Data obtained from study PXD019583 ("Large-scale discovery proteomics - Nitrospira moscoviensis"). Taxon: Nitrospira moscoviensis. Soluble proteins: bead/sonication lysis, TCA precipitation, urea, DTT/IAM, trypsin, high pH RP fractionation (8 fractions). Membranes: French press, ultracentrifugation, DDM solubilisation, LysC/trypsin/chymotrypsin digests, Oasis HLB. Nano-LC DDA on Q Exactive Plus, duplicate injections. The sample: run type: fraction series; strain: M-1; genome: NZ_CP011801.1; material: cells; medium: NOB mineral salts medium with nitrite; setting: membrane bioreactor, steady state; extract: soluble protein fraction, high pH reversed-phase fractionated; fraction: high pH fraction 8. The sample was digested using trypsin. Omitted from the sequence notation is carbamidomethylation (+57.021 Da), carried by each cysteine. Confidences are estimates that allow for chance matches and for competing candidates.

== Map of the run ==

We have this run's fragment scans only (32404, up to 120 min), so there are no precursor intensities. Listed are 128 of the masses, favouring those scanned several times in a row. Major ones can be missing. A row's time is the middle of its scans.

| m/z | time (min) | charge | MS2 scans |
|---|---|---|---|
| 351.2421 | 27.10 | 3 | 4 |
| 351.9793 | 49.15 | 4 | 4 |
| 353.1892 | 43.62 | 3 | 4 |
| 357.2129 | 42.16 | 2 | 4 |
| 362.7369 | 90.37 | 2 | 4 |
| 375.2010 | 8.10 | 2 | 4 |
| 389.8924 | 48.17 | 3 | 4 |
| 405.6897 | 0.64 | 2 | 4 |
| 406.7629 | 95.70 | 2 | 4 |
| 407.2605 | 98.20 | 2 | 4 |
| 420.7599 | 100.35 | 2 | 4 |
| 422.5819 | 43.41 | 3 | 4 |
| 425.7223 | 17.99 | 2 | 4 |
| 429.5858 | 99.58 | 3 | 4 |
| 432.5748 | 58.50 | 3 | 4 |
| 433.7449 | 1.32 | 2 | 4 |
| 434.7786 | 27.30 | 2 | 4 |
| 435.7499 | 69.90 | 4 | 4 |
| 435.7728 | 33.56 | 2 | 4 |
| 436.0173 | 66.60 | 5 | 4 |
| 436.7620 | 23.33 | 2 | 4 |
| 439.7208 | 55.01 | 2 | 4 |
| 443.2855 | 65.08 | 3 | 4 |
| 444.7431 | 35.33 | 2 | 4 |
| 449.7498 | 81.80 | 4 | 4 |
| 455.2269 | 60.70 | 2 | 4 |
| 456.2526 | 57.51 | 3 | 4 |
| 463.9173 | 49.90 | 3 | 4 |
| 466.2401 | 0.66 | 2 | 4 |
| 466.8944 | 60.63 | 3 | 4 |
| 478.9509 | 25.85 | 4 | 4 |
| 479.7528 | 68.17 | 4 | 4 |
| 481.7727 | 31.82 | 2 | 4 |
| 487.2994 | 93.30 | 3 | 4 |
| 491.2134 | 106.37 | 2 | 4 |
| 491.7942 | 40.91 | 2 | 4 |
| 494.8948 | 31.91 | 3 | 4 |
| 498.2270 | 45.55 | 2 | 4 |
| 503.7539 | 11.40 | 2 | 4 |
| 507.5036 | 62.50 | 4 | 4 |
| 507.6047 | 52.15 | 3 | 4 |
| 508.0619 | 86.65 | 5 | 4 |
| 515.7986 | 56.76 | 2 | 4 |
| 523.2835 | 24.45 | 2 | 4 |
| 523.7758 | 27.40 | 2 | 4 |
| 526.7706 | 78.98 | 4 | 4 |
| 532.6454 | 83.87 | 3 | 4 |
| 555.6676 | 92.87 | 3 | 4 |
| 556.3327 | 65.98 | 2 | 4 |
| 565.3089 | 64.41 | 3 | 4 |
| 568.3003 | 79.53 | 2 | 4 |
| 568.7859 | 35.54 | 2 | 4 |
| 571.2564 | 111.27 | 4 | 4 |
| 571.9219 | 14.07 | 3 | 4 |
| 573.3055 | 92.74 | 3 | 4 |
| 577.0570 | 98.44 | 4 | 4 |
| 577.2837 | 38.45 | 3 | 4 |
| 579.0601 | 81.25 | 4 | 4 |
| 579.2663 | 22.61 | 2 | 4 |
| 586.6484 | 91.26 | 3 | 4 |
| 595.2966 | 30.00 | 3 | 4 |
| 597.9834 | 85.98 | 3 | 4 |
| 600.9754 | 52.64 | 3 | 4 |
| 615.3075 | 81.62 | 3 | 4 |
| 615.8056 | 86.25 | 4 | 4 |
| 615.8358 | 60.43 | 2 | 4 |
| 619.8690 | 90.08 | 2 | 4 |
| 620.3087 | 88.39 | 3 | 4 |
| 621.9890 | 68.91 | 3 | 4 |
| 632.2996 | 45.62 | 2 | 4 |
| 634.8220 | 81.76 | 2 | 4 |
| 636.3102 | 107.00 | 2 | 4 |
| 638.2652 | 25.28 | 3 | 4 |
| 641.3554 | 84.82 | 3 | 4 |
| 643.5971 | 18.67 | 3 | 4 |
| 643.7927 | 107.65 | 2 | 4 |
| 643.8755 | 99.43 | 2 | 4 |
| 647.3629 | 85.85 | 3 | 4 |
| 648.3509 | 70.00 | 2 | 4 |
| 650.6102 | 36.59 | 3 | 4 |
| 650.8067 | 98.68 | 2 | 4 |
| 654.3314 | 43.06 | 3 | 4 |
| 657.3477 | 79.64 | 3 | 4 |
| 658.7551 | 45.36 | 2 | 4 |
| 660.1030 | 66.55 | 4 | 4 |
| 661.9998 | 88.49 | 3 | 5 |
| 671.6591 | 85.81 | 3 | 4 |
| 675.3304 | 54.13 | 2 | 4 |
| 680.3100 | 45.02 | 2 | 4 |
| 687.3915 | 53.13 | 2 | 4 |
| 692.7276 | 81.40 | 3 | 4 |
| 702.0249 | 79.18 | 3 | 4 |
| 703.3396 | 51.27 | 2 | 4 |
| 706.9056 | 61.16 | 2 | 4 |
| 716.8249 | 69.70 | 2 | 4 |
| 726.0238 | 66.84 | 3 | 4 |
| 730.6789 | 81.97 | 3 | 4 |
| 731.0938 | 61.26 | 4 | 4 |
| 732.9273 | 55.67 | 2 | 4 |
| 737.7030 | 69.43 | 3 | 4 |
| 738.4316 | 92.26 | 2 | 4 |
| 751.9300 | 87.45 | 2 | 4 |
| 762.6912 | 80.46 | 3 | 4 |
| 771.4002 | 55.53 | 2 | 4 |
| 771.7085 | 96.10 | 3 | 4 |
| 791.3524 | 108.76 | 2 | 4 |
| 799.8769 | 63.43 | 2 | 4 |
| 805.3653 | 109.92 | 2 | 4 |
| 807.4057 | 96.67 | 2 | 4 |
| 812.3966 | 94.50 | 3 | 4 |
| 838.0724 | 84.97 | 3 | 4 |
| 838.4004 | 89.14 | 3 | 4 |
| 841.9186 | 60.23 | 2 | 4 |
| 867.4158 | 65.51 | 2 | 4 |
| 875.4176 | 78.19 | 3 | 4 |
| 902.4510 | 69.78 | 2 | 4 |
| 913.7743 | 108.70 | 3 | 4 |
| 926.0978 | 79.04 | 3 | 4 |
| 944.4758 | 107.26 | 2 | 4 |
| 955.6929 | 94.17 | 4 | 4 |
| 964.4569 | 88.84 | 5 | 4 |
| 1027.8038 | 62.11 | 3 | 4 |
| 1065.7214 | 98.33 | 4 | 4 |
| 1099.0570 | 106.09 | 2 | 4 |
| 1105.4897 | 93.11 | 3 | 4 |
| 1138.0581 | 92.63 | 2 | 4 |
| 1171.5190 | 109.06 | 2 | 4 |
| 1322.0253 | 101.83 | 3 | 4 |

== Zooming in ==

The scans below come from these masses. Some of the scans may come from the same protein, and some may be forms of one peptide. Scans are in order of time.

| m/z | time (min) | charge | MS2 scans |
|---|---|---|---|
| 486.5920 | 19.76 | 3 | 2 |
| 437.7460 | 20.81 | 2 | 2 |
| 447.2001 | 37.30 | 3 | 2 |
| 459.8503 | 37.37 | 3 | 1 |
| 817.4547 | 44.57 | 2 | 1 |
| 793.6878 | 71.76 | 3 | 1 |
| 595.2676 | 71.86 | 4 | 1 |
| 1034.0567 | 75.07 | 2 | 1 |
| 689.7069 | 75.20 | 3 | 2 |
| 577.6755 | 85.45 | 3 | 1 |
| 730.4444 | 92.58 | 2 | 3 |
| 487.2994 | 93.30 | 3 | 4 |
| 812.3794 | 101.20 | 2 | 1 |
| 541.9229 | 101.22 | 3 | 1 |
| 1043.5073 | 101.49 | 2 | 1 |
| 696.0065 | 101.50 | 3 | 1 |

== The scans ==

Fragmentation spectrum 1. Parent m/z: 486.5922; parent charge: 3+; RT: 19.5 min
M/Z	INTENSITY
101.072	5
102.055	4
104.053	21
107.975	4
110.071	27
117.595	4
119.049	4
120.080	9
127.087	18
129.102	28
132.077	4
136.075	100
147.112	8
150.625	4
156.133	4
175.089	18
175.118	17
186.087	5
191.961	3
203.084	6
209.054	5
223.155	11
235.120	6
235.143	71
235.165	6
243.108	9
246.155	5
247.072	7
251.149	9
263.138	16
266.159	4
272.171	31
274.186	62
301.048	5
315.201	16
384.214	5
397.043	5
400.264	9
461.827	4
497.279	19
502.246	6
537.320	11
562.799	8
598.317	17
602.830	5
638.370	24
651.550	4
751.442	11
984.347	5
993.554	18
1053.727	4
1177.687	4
Leading candidate: YVAMGGQITHKPR (prob. 99%)
Source protein: Putative Nitrite oxidoreductase, cytochrome c containing membrane subunit (NITMOv2_3640, A0A0K2GHE3)
Marked peaks: 136.075 [immonium Y] | 235.143 [a2] | 272.171 [y2] | 110.071 [immonium H] | 638.370 [y5] | 104.053 [immonium M] | 497.279 [y9^2+] | 175.089 [internal AM-28] | 993.554 [y9] | 175.118 [y1] | 598.317 [y11^2+] | 263.138 [b2] | 537.320 [y4] | 243.108 [internal GGQ] | 400.264 [y3] | 562.799 [y10^2+] | 203.084 [internal AM] | 186.087 [internal GQ] | 101.072 [immonium Q] | 266.159 [internal HK]

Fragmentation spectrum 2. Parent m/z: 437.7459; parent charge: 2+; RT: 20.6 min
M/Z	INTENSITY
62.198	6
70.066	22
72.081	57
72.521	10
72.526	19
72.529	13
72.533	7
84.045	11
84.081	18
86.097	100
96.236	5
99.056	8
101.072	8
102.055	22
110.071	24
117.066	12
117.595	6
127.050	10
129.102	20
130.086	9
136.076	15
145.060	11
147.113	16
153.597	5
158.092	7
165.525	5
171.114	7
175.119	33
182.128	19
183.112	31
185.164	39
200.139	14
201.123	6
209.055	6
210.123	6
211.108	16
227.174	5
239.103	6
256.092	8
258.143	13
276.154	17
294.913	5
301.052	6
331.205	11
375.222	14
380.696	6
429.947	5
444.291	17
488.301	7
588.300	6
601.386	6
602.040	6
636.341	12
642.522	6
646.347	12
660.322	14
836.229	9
Leading candidate: GSELIVEK (prob. 99%)
Source protein: Putative Nitrite oxidoreductase, cytochrome c containing membrane subunit (NITMOv2_3640, A0A0K2GHE3)
Marked peaks: 86.097 [immonium L/I] | 72.081 [immonium V] | 102.055 [immonium E] | 129.102 [y1-18] | 84.081 [immonium K-17] | 276.154 [y2] | 147.113 [y1] | 375.222 [y3] | 258.143 [y2-18] | 117.066 [a2] | 145.060 [b2] | 84.045 [immonium E-18] | 127.050 [b2-18] | 130.086 [y1-17] | 256.092 [b3-18] | 488.301 [y4] | 601.386 [y5]

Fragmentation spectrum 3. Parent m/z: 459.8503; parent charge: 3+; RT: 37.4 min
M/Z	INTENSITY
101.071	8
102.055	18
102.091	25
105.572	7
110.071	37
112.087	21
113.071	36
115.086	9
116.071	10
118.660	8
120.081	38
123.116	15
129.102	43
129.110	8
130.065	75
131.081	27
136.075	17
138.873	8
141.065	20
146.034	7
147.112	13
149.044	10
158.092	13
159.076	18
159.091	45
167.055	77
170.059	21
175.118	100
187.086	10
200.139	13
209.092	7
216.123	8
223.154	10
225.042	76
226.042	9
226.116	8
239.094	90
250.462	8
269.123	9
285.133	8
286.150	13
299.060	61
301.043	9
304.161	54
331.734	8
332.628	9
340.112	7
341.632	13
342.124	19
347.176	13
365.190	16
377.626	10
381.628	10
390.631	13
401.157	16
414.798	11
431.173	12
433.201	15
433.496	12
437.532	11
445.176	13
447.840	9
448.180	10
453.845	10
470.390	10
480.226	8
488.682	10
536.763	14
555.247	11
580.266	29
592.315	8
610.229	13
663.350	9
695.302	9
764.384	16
Leading candidate: GTGWDKDFEER with a calcium ion in place of two protons (+37.947 Da); the site is not settled (prob. 90%)
Source protein: Putative Nitrite oxidoreductase, cytochrome c containing membrane subunit (NITMOv2_3640, A0A0K2GHE3)
Marked peaks: 175.118 [y1] | 304.161 [y2] | 159.091 [immonium W] | 120.081 [immonium F] | 580.266 [y4] | 131.081 [a2] | 112.087 [immonium R-17] | 141.065 [b2-18] | 342.124 [b6^2+] | 102.055 [immonium E] | 159.076 [b2] | 433.201 [y3] | 610.229 [y9^2+] | 158.092 [y1-17] | 286.150 [y2-18] | 390.631 [b7-18^2+] | 453.845 [parent-18^3+] | 488.682 [y7^2+] | 695.302 [y5]

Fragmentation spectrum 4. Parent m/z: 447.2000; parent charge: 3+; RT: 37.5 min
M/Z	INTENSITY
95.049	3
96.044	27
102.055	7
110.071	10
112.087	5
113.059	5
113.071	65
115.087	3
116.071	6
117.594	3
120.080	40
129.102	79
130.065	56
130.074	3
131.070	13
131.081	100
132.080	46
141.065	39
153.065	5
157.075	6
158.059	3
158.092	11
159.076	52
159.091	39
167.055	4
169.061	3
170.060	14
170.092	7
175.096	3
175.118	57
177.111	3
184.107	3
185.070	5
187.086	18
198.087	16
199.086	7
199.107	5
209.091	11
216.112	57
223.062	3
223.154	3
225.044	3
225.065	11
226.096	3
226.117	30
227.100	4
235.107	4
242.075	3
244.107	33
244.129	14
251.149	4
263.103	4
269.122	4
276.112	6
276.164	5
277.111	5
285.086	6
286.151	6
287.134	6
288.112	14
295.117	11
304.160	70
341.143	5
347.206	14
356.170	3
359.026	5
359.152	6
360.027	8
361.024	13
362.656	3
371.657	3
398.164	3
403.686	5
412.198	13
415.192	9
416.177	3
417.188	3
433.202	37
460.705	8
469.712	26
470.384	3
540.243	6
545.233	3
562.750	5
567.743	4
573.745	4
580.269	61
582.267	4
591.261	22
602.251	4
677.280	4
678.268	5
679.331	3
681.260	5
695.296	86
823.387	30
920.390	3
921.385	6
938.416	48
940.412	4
Compared with scan 3, this peptide measures about 37.95 Da lighter. The peaks in common include scan 3's b2, y1, y2, y3, y4 and y5. Moved by the same mass, divided by the ion's charge: scan 3's y7^2+ to 469.712, y9^2+ to 591.261.
Leading candidate: GTGWDKDFEER (prob. 99%)
Source protein: Putative Nitrite oxidoreductase, cytochrome c containing membrane subunit (NITMOv2_3640, A0A0K2GHE3)
Marked peaks: 131.081 [a2] | 695.296 [y5] | 304.160 [y2] | 580.269 [y4] | 175.118 [y1] | 216.112 [internal GW-28] | 159.076 [b2] | 938.416 [y7] | 120.080 [immonium F] | 159.091 [immonium W] | 141.065 [b2-18] | 433.202 [y3] | 244.107 [internal GW] | 823.387 [y6] | 469.712 [y7^2+] | 591.261 [y9^2+] | 198.087 [b3-18] | 244.129 [internal DK] | 412.198 [y6^2+] | 158.092 [y1-17] | 415.192 [y3-18] | 460.705 [y7-18^2+] | 102.055 [immonium E] | 921.385 [y7-17] | 287.134 [y2-17] | 359.152 [internal DKD] | 286.151 [y2-18] | 678.268 [y5-17] | 562.750 [y8^2+] | 403.686 [y6-17^2+] | 112.087 [immonium R-17] | 235.107 [internal DF-28] | 263.103 [internal DF] | 677.280 [y5-18] | 545.233 [internal WDKD] | 371.657 [b7-18^2+] | 416.177 [y3-17]

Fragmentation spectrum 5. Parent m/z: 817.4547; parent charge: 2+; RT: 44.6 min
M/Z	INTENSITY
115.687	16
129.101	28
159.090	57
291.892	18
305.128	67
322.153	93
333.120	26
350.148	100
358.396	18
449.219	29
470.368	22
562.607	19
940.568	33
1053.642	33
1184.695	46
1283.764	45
Leading candidate: WYVMIQRPLGNKK at M+1 (prob. 90%)
Source protein: Putative Nitrite oxidoreductase, cytochrome c containing membrane subunit (NITMOv2_3640, A0A0K2GHE3)
Marked peaks: 350.148 [b2] | 322.153 [a2] | 159.090 [immonium W] | 1184.695 [y10] | 1283.764 [y11] | 1053.642 [y9] | 940.568 [y8] | 449.219 [b3] | 129.101 [y1-18]

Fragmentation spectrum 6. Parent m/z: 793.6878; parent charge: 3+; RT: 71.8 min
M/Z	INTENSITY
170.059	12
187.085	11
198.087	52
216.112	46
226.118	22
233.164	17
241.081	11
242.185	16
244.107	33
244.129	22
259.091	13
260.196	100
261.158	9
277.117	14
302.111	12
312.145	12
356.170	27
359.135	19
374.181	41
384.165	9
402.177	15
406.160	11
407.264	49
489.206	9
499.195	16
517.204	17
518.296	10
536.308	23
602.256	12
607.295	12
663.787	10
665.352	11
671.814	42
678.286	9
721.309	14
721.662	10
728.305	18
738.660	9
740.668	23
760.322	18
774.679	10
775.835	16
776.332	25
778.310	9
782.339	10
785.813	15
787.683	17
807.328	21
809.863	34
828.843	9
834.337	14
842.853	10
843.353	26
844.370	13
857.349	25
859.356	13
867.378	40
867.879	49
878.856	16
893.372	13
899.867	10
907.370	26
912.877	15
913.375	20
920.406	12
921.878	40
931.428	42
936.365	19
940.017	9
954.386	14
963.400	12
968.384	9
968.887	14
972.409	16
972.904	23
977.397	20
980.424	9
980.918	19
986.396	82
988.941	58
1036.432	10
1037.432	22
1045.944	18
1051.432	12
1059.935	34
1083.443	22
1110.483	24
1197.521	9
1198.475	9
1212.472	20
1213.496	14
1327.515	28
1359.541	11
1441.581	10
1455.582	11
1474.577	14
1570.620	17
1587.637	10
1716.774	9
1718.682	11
Leading candidate: GTGWDKDFEERDNYEEFLK at M+1 (prob. 99%)
Source protein: Putative Nitrite oxidoreductase, cytochrome c containing membrane subunit (NITMOv2_3640, A0A0K2GHE3)
Marked peaks: 260.196 [y2] | 986.396 [b16^2+] | 988.941 [y15^2+] | 198.087 [b3-18] | 407.264 [y3] | 867.879 [y13^2+ isotope] | 216.112 [internal GW-28] | 931.428 [y14^2+] | 671.814 [y10^2+] | 374.181 [a4] | 867.378 [y13^2+] | 921.878 [b15^2+] | 809.863 [y12^2+] | 1059.935 [b17^2+] | 244.107 [internal GW] | 857.349 [b14^2+] | 776.332 [b13^2+ isotope] | 1110.483 [y17^2+] | 740.668 [y17^3+] | 536.308 [y4] | 1037.432 [b9 isotope] | 244.129 [internal DK] | 977.397 [b16-18^2+] | 913.375 [b15-17^2+] | 980.918 [y15-17^2+ isotope] | 359.135 [internal GWD] | 760.322 [b7] | 517.204 [b5] | 233.164 [internal FL-28] | 787.683 [parent-17^3+] | 242.185 [y2-18] | 775.835 [b13^2+] | 499.195 [b5-18] | 402.177 [b4] | 912.877 [b15-18^2+] | 277.117 [internal FE] | 259.091 [internal EE] | 302.111 [internal WD] | 1051.432 [b17-17^2+] | 607.295 [y9^2+] | 665.352 [y5] | 241.081 [internal EE-18] | 406.160 [internal FEE] | 1036.432 [b9] | 518.296 [y4-18] | 721.662 [y16^3+] | 261.158 [internal FL] | 980.424 [y15-17^2+] | 384.165 [b4-18] | 489.206 [a5]

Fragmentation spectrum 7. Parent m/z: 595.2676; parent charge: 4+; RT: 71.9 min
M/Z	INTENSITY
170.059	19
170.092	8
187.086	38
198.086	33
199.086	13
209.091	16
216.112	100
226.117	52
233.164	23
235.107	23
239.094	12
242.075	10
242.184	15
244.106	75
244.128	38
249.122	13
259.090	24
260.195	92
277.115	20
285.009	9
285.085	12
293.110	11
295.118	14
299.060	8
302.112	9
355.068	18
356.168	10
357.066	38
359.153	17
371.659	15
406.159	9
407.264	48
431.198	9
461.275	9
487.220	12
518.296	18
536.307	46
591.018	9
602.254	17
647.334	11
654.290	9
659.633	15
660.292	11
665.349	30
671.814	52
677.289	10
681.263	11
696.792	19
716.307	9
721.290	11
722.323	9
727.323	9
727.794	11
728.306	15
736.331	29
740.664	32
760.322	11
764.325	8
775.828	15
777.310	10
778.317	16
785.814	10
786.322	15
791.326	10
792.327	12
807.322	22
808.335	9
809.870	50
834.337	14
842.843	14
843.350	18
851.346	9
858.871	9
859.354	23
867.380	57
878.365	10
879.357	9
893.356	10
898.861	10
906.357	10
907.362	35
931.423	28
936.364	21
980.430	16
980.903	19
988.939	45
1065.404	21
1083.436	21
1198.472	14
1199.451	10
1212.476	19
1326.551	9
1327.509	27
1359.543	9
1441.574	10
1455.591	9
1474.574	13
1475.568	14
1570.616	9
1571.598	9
Leading candidate: GTGWDKDFEERDNYEEFLK (prob. 99%)
Source protein: Putative Nitrite oxidoreductase, cytochrome c containing membrane subunit (NITMOv2_3640, A0A0K2GHE3)
Marked peaks: 260.195 [y2] | 867.380 [y13^2+] | 671.814 [y10^2+] | 809.870 [y12^2+] | 407.264 [y3] | 536.307 [y4] | 988.939 [y15^2+] | 198.086 [b3-18] | 740.664 [y17^3+] | 665.349 [y5] | 736.331 [y11^2+] | 931.423 [y14^2+] | 518.296 [y4-18] | 359.153 [internal DKD] | 980.430 [y15-17^2+] | 371.659 [b7-18^2+] | 775.828 [b13^2+] | 659.633 [y15^3+] | 242.184 [y2-18] | 647.334 [y5-18] | 760.322 [b7] | 858.871 [y13-17^2+] | 591.018 [parent-17^4+] | 727.323 [y11-18^2+] | 406.159 [internal FEE]

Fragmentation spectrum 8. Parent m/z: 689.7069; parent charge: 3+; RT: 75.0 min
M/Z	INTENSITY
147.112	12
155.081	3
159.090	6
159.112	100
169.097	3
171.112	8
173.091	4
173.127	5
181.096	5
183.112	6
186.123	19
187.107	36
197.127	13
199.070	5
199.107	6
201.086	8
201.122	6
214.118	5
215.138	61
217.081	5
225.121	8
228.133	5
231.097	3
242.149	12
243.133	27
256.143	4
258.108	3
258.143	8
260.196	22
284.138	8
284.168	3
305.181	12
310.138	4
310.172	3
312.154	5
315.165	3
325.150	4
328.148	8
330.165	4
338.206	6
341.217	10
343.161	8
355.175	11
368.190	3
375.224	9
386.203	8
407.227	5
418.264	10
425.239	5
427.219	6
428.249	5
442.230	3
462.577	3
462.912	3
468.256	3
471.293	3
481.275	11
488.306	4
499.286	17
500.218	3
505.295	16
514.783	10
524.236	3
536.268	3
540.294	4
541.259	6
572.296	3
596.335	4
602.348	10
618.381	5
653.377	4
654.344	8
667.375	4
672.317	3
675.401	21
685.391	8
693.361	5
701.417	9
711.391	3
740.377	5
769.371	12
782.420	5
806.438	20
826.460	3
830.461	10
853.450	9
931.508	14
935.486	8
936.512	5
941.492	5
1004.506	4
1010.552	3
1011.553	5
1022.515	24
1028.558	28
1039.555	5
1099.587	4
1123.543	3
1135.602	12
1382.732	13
Leading candidate: SVAEGKLPWAPTEVNIDIK (prob. 99%)
Source protein: Putative Nitrite oxidoreductase, cytochrome c containing membrane subunit (NITMOv2_3640, A0A0K2GHE3)
Marked peaks: 159.112 [a2] | 187.107 [b2] | 1028.558 [y9] | 260.196 [y2] | 931.508 [y8] | 1382.732 [y12] | 147.112 [y1] | 355.175 [internal PWA] | 830.461 [y7] | 602.348 [y5] | 514.783 [y9^2+] | 701.417 [y6] | 375.224 [y3] | 258.143 [b3] | 386.203 [internal AEGK] | 343.161 [internal EVN] | 685.391 [b7] | 654.344 [internal PTEVNI] | 328.148 [internal PTE] | 541.259 [internal PTEVN] | 159.090 [immonium W] | 427.219 [internal PTEV] | 428.249 [internal EGKL] | 312.154 [internal TEV-18] | 1039.555 [b10] | 1011.553 [a10] | 667.375 [b7-18] | 1099.587 [y10] | 310.138 [internal PTE-18] | 488.306 [y4] | 325.150 [internal EVN-18] | 330.165 [internal TEV] | 468.256 [internal LPWA] | 572.296 [b6] | 442.230 [internal VNID] | 1010.552 [y9-18] | 169.097 [b2-18] | 315.165 [internal EGK] | 258.108 [internal AEG]
Another precursor seems to contribute: EILSEMGLSLGTK, charge 2, m/z 689.37; its peaks: 243.133 [b2] | 305.181 [y3] | 418.264 [y4] | 505.295 [y5] | 618.381 [y6] | 675.401 [y7] | 806.438 [y8] | 935.486 [y9] | 1022.515 [y10] | 1135.602 [y11]

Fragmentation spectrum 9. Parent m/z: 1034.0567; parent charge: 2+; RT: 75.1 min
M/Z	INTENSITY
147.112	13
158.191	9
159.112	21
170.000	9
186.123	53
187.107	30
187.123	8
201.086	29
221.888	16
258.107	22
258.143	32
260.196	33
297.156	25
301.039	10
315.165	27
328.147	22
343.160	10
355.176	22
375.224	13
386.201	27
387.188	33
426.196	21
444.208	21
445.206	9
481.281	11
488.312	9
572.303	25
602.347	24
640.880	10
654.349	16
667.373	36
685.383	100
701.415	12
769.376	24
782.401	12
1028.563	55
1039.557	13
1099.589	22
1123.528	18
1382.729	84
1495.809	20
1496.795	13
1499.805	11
The same neutral mass as scan 8, at another charge and at about the same time. The peaks in common include that scan's y2, y3, y4, y5, y6, y9, y10 and y12.
Leading candidate: SVAEGKLPWAPTEVNIDIK (prob. 99%)
Source protein: Putative Nitrite oxidoreductase, cytochrome c containing membrane subunit (NITMOv2_3640, A0A0K2GHE3)
Marked peaks: 685.383 [b7] | 1382.729 [y12] | 1028.563 [y9] | 186.123 [internal GK] | 667.373 [b7-18] | 387.188 [b4] | 260.196 [y2] | 258.143 [b3] | 187.107 [b2] | 201.086 [internal AE] | 386.201 [internal AEGK] | 315.165 [internal EGK] | 297.156 [internal EGK-18] | 572.303 [b6] | 602.347 [y5] | 355.176 [internal PWA] | 258.107 [internal AEG] | 1099.589 [y10] | 328.147 [internal PTE] | 426.196 [b5-18] | 159.112 [a2] | 444.208 [b5] | 1495.809 [y13] | 1039.557 [b10] | 147.112 [y1] | 375.224 [y3] | 701.415 [y6] | 343.160 [internal EVN] | 488.312 [y4]

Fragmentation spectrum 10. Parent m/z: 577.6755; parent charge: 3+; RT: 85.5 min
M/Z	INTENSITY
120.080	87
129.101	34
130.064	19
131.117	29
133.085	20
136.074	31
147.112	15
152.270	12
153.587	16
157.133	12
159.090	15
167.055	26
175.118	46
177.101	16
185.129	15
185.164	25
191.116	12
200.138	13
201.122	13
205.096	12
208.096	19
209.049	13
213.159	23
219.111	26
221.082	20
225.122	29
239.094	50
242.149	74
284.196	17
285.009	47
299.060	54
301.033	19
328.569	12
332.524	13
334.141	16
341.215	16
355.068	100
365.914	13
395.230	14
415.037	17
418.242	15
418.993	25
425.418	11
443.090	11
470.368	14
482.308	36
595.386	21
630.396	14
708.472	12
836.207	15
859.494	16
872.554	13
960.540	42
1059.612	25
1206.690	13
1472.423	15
Leading candidate: LQVLAFVTTQLVKDR (prob. 99%)
Source protein: Putative Nitrite oxidoreductase, cytochrome c containing membrane subunit (NITMOv2_3640, A0A0K2GHE3)
Marked peaks: 120.080 [immonium F] | 242.149 [b2] | 175.118 [y1] | 960.540 [y8] | 225.122 [b2-17] | 1059.612 [y9] | 284.196 [internal VLA] | 341.215 [b3] | 859.494 [y7] | 418.242 [y3] | 630.396 [y5] | 1206.690 [y10]

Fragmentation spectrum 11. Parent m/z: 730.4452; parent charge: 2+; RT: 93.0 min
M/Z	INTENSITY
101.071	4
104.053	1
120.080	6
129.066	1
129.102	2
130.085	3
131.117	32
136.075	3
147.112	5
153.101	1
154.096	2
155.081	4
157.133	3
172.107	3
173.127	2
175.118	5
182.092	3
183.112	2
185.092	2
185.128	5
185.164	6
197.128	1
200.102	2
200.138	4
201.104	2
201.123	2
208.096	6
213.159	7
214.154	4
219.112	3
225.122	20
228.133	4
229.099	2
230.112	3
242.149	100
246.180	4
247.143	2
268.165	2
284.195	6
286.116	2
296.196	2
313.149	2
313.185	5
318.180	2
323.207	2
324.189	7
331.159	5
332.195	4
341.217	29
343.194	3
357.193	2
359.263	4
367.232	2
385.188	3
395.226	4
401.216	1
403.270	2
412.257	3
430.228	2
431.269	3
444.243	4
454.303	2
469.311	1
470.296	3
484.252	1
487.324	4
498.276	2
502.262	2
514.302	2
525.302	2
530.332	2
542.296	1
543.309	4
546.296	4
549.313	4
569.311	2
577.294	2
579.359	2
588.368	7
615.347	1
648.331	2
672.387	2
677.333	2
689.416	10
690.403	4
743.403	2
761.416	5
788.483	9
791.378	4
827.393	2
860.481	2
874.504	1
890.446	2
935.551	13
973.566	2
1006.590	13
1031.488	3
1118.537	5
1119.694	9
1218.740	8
Relative to scan 10, the neutral mass is about 271.13 Da lighter. Shared peaks include scan 10's b2 and b3. Shifted by that mass: scan 10's y3 to 147.112 (y1 here), y5 to 359.263 (y3 here), y7 to 588.368 (y5 here), y8 to 689.416 (y6 here), y9 to 788.483 (y7 here).
Leading candidate: LQVLAFVTTQLVK (prob. 99%)
Source protein: Putative Nitrite oxidoreductase, cytochrome c containing membrane subunit (NITMOv2_3640, A0A0K2GHE3)
Marked peaks: 242.149 [b2] | 341.217 [b3] | 225.122 [b2-17] | 1006.590 [y9] | 935.551 [y8] | 689.416 [y6] | 788.483 [y7] | 1218.740 [y11] | 213.159 [internal VL] | 588.368 [y5] | 324.189 [b3-17] | 284.195 [internal VLA] | 120.080 [immonium F] | 185.164 [internal VL-28] | 147.112 [y1] | 331.159 [internal TTQ] | 185.128 [internal LA] | 359.263 [y3] | 101.071 [immonium Q] | 444.243 [internal TTQL] | 214.154 [a2] | 487.324 [y4] | 200.138 [internal QV-28] | 228.133 [internal QV] | 246.180 [y2] | 332.195 [internal LAF] | 343.194 [internal TQL] | 130.085 [y1-17] | 230.112 [internal TQ] | 219.112 [internal AF] | 470.296 [y4-17] | 157.133 [internal LA-28] | 318.180 [internal AFV] | 201.123 [internal VT] | 323.207 [b3-18] | 313.149 [internal TTQ-18] | 129.102 [y1-18] | 183.112 [internal VT-18] | 247.143 [internal FV] | 173.127 [internal VT-28] | 973.566 [b9] | 454.303 [b4] | 430.228 [internal VTTQ] | 672.387 [y6-17] | 469.311 [y4-18]

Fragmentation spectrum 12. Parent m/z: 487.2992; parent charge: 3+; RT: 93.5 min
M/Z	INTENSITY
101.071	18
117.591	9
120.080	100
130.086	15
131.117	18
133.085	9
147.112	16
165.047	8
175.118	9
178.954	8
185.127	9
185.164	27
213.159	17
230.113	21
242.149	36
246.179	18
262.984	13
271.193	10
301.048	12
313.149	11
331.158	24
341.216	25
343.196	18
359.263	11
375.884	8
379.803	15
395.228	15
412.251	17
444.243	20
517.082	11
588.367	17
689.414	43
Same neutral mass as scan 11, at another charge. Recurring here: scan 11's b2, b3, y1, y2, y3, y5 and y6.
Leading candidate: LQVLAFVTTQLVK (prob. 99%)
Source protein: Putative Nitrite oxidoreductase, cytochrome c containing membrane subunit (NITMOv2_3640, A0A0K2GHE3)
Marked peaks: 120.080 [immonium F] | 689.414 [y6] | 242.149 [b2] | 185.164 [internal VL-28] | 341.216 [b3] | 331.158 [internal TTQ] | 230.113 [internal TQ] | 444.243 [internal TTQL] | 343.196 [internal TQL] | 246.179 [y2] | 101.071 [immonium Q] | 213.159 [internal VL] | 412.251 [internal QVLA] | 588.367 [y5] | 147.112 [y1] | 130.086 [y1-17] | 359.263 [y3] | 313.149 [internal TTQ-18] | 185.127 [internal LA]

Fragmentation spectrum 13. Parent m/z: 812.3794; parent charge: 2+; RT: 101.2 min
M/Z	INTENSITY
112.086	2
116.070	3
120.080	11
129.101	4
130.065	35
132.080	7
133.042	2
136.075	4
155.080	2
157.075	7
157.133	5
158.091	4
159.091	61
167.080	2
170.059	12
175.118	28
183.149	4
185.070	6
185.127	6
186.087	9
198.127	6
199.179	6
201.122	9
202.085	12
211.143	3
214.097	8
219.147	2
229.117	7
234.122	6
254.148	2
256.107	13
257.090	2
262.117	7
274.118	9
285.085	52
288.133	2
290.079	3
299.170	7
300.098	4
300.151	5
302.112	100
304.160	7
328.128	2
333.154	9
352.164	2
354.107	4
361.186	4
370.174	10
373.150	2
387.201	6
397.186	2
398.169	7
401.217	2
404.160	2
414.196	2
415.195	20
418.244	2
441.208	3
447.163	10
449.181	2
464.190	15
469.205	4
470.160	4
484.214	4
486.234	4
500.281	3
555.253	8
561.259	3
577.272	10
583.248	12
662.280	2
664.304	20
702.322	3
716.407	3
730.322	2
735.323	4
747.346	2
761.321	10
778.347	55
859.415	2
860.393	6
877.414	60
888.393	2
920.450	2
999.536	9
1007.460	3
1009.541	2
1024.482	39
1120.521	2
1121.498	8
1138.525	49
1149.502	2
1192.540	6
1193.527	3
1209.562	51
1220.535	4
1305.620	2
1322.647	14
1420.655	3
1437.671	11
Leading candidate: WDIANFVNSLCER (prob. 99%)
Source protein: Putative Nitrite oxidoreductase, cytochrome c containing membrane subunit (NITMOv2_3640, A0A0K2GHE3)
Marked peaks: 302.112 [b2] | 159.091 [immonium W] | 877.414 [y7] | 778.347 [y6] | 1209.562 [y10] | 1138.525 [y9] | 1024.482 [y8] | 175.118 [y1] | 664.304 [y5] | 415.195 [b3] | 464.190 [y3] | 1322.647 [y11] | 583.248 [b5-17] | 120.080 [immonium F] | 1437.671 [y12] | 761.321 [y6-17] | 577.272 [y4] | 447.163 [y3-17] | 274.118 [a2] | 201.122 [internal SL] | 333.154 [internal ANF] | 186.087 [internal AN] | 1121.498 [y9-17] | 229.117 [internal DI] | 299.170 [internal IAN] | 304.160 [y2] | 262.117 [internal NF] | 1192.540 [y10-17] | 387.201 [a3] | 185.127 [internal IA] | 234.122 [internal NF-28] | 860.393 [y7-17] | 300.151 [internal DIA] | 157.133 [internal IA-28] | 158.091 [y1-17] | 486.234 [b4] | 361.186 [internal NFV] | 1420.655 [y12-17] | 1007.460 [y8-17] | 290.079 [internal CE] | 397.186 [b3-18] | 730.322 [b6-17] | 1305.620 [y11-17] | 112.086 [immonium R-17] | 747.346 [b6] | 133.042 [immonium C(cam)] | 414.196 [internal DIAN] | 1120.521 [y9-18]

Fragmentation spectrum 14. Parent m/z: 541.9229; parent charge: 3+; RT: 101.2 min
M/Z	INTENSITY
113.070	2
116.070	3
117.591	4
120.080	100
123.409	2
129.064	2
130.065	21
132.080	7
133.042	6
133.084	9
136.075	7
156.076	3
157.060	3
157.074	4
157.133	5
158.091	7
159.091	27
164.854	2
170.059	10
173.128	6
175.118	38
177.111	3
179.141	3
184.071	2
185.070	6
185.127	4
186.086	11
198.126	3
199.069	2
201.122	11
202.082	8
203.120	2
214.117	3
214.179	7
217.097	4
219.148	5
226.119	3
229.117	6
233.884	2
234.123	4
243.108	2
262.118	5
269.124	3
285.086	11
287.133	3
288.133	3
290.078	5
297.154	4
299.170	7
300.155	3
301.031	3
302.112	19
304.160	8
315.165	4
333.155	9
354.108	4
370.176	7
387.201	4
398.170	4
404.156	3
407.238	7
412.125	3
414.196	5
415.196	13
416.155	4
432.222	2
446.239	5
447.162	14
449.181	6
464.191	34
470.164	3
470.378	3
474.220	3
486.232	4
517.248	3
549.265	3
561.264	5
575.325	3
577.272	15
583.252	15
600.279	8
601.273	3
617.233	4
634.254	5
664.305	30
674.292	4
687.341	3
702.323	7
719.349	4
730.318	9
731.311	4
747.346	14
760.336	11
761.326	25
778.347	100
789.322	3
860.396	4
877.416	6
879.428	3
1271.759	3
Same neutral mass as scan 13, in a different charge state and at about the same time. The peaks in common include scan 13's b6, y1, y2, y3, y4, y5, y6 and y7.
Leading candidate: WDIANFVNSLCER (prob. 99%)
Source protein: Putative Nitrite oxidoreductase, cytochrome c containing membrane subunit (NITMOv2_3640, A0A0K2GHE3)
Marked peaks: 120.080 [immonium F] | 778.347 [y6] | 175.118 [y1] | 464.191 [y3] | 664.305 [y5] | 159.091 [immonium W] | 761.326 [y6-17] | 302.112 [b2] | 577.272 [y4] | 583.252 [b5-17] | 447.162 [y3-17] | 747.346 [b6] | 415.196 [b3] | 760.336 [y6-18] | 201.122 [internal SL] | 186.086 [internal AN] | 730.318 [b6-17] | 333.155 [internal ANF] | 202.082 [internal NS] | 304.160 [y2] | 600.279 [b5] | 158.091 [y1-17] | 299.170 [internal IAN] | 173.128 [internal SL-28] | 877.416 [y7] | 229.117 [internal DI] | 133.042 [immonium C(cam)] | 262.118 [internal NF] | 290.078 [internal CE] | 414.196 [internal DIAN] | 446.239 [internal IANF] | 157.133 [internal IA-28] | 486.232 [b4] | 860.396 [y7-17] | 185.127 [internal IA] | 234.123 [internal NF-28] | 297.154 [internal NSL-18] | 719.349 [a6] | 315.165 [internal NSL] | 387.201 [a3] | 287.133 [y2-17] | 300.155 [internal DIA] | 214.117 [internal VN] | 432.222 [internal ANFV] | 184.071 [internal NS-18]

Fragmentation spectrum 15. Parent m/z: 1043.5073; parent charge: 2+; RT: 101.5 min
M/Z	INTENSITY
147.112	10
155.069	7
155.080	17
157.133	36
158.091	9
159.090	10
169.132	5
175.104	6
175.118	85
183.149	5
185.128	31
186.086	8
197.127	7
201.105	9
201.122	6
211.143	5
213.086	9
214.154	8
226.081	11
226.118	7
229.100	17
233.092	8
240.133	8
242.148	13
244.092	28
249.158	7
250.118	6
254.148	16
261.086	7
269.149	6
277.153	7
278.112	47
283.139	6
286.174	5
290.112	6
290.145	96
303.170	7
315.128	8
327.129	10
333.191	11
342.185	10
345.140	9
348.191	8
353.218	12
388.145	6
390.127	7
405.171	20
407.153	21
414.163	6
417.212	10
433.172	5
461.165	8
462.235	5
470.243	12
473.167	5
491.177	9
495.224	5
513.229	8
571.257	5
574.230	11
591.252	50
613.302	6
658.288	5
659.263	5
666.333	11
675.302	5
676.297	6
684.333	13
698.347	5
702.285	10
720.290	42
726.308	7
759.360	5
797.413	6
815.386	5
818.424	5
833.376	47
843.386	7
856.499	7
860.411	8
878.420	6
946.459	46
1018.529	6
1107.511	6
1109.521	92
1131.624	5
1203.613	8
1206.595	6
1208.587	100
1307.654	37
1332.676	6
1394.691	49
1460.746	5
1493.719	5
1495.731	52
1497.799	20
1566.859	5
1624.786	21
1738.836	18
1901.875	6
Leading candidate: ALYNETSVVYLLEWDDR (prob. 99%)
Source protein: Putative Nitrite oxidoreductase, cytochrome c containing membrane subunit (NITMOv2_3640, A0A0K2GHE3)
Marked peaks: 1208.587 [y9] | 290.145 [y2] | 1109.521 [y8] | 175.118 [y1] | 1495.731 [y12] | 591.252 [y4] | 1394.691 [y11] | 278.112 [internal YN] | 833.376 [y6] | 946.459 [y7] | 720.290 [y5] | 1307.654 [y10] | 157.133 [a2] | 185.128 [b2] | 244.092 [internal NE] | 1624.786 [y13] | 407.153 [internal YNE] | 405.171 [y3] | 1738.836 [y14] | 226.081 [internal NE-18] | 574.230 [y4-17] | 327.129 [internal NET-18] | 702.285 [y5-18] | 159.090 [immonium W] | 345.140 [internal NET] | 158.091 [y1-17] | 348.191 [b3] | 860.411 [b8-18] | 249.158 [internal LY-28] | 277.153 [internal LY] | 250.118 [internal YN-28] | 1901.875 [y15] | 878.420 [b8] | 388.145 [y3-17] | 286.174 [internal SVV] | 675.302 [b6-17] | 462.235 [b4]

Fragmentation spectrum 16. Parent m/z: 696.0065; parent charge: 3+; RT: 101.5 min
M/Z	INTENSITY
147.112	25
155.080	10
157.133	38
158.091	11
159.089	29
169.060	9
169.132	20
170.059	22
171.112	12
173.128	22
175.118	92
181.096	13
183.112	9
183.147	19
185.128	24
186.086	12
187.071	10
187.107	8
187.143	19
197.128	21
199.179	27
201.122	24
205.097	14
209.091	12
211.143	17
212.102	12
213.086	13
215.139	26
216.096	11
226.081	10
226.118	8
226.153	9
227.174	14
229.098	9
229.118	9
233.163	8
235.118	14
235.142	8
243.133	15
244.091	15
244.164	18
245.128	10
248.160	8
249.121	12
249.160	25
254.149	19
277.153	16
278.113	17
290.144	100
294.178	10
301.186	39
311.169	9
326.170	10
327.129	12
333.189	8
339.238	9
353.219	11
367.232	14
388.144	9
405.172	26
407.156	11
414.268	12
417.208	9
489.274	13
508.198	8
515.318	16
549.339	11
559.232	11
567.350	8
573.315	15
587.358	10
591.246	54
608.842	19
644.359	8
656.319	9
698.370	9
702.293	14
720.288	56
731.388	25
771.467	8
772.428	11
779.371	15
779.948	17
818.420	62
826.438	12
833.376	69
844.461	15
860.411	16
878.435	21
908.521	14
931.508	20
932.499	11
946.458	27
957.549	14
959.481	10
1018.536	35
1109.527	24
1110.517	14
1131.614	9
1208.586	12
The same neutral mass as scan 15, at another charge and at about the same time. Recurring here: scan 15's y2, y3, y4, y5, y6, y7, y8 and y9.
Leading candidate: ALYNETSVVYLLEWDDR (prob. 99%)
Source protein: Putative Nitrite oxidoreductase, cytochrome c containing membrane subunit (NITMOv2_3640, A0A0K2GHE3)
Marked peaks: 290.144 [y2] | 175.118 [y1] | 833.376 [y6] | 720.288 [y5] | 591.246 [y4] | 157.133 [a2] | 159.089 [immonium W] | 946.458 [y7] | 405.172 [y3] | 1109.527 [y8] | 185.128 [b2] | 878.435 [b8] | 860.411 [b8-18] | 702.293 [y5-18] | 1208.586 [y9] | 407.156 [internal YNE] | 158.091 [y1-17] | 959.481 [b9-18] | 388.144 [y3-17]

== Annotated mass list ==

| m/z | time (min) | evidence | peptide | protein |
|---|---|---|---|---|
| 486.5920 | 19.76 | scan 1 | YVAMGGQITHKPR | Putative Nitrite oxidoreductase, cytochrome c containing membrane subunit (A0A0K2GHE3) |
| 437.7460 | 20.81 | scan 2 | GSELIVEK | Putative Nitrite oxidoreductase, cytochrome c containing membrane subunit (A0A0K2GHE3) |
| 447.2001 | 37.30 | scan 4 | GTGWDKDFEER | Putative Nitrite oxidoreductase, cytochrome c containing membrane subunit (A0A0K2GHE3) |
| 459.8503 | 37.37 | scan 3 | GTGWDKDFEER plus a calcium ion in place of two protons (+37.947 Da), site not determined | Putative Nitrite oxidoreductase, cytochrome c containing membrane subunit (A0A0K2GHE3) |
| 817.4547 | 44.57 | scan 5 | WYVMIQRPLGNKK at M+1 | Putative Nitrite oxidoreductase, cytochrome c containing membrane subunit (A0A0K2GHE3) |
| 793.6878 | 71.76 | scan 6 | GTGWDKDFEERDNYEEFLK at M+1 | Putative Nitrite oxidoreductase, cytochrome c containing membrane subunit (A0A0K2GHE3) |
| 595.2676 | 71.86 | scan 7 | GTGWDKDFEERDNYEEFLK | Putative Nitrite oxidoreductase, cytochrome c containing membrane subunit (A0A0K2GHE3) |
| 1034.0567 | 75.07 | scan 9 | SVAEGKLPWAPTEVNIDIK | Putative Nitrite oxidoreductase, cytochrome c containing membrane subunit (A0A0K2GHE3) |
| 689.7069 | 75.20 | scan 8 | SVAEGKLPWAPTEVNIDIK | Putative Nitrite oxidoreductase, cytochrome c containing membrane subunit (A0A0K2GHE3) |
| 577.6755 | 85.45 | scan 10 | LQVLAFVTTQLVKDR | Putative Nitrite oxidoreductase, cytochrome c containing membrane subunit (A0A0K2GHE3) |
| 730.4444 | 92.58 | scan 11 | LQVLAFVTTQLVK | Putative Nitrite oxidoreductase, cytochrome c containing membrane subunit (A0A0K2GHE3) |
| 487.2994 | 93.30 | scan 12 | LQVLAFVTTQLVK | Putative Nitrite oxidoreductase, cytochrome c containing membrane subunit (A0A0K2GHE3) |
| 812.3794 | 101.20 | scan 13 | WDIANFVNSLCER | Putative Nitrite oxidoreductase, cytochrome c containing membrane subunit (A0A0K2GHE3) |
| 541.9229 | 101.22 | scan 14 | WDIANFVNSLCER | Putative Nitrite oxidoreductase, cytochrome c containing membrane subunit (A0A0K2GHE3) |
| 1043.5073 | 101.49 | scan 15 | ALYNETSVVYLLEWDDR | Putative Nitrite oxidoreductase, cytochrome c containing membrane subunit (A0A0K2GHE3) |
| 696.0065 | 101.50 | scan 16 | ALYNETSVVYLLEWDDR | Putative Nitrite oxidoreductase, cytochrome c containing membrane subunit (A0A0K2GHE3) |

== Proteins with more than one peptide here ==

- Scans 1, 2, 3, 4, 5, 6, 7, 8, 9, 10, 11, 12, 13, 14, 15 and 16: 10 peptides of Putative Nitrite oxidoreductase, cytochrome c containing membrane subunit (NITMOv2_3640, A0A0K2GHE3). These scans cover residues 146-160, 191-198, 275-287, 334-346, 359-375, 378-396, 467-485 and 496-508 of its 591 residues.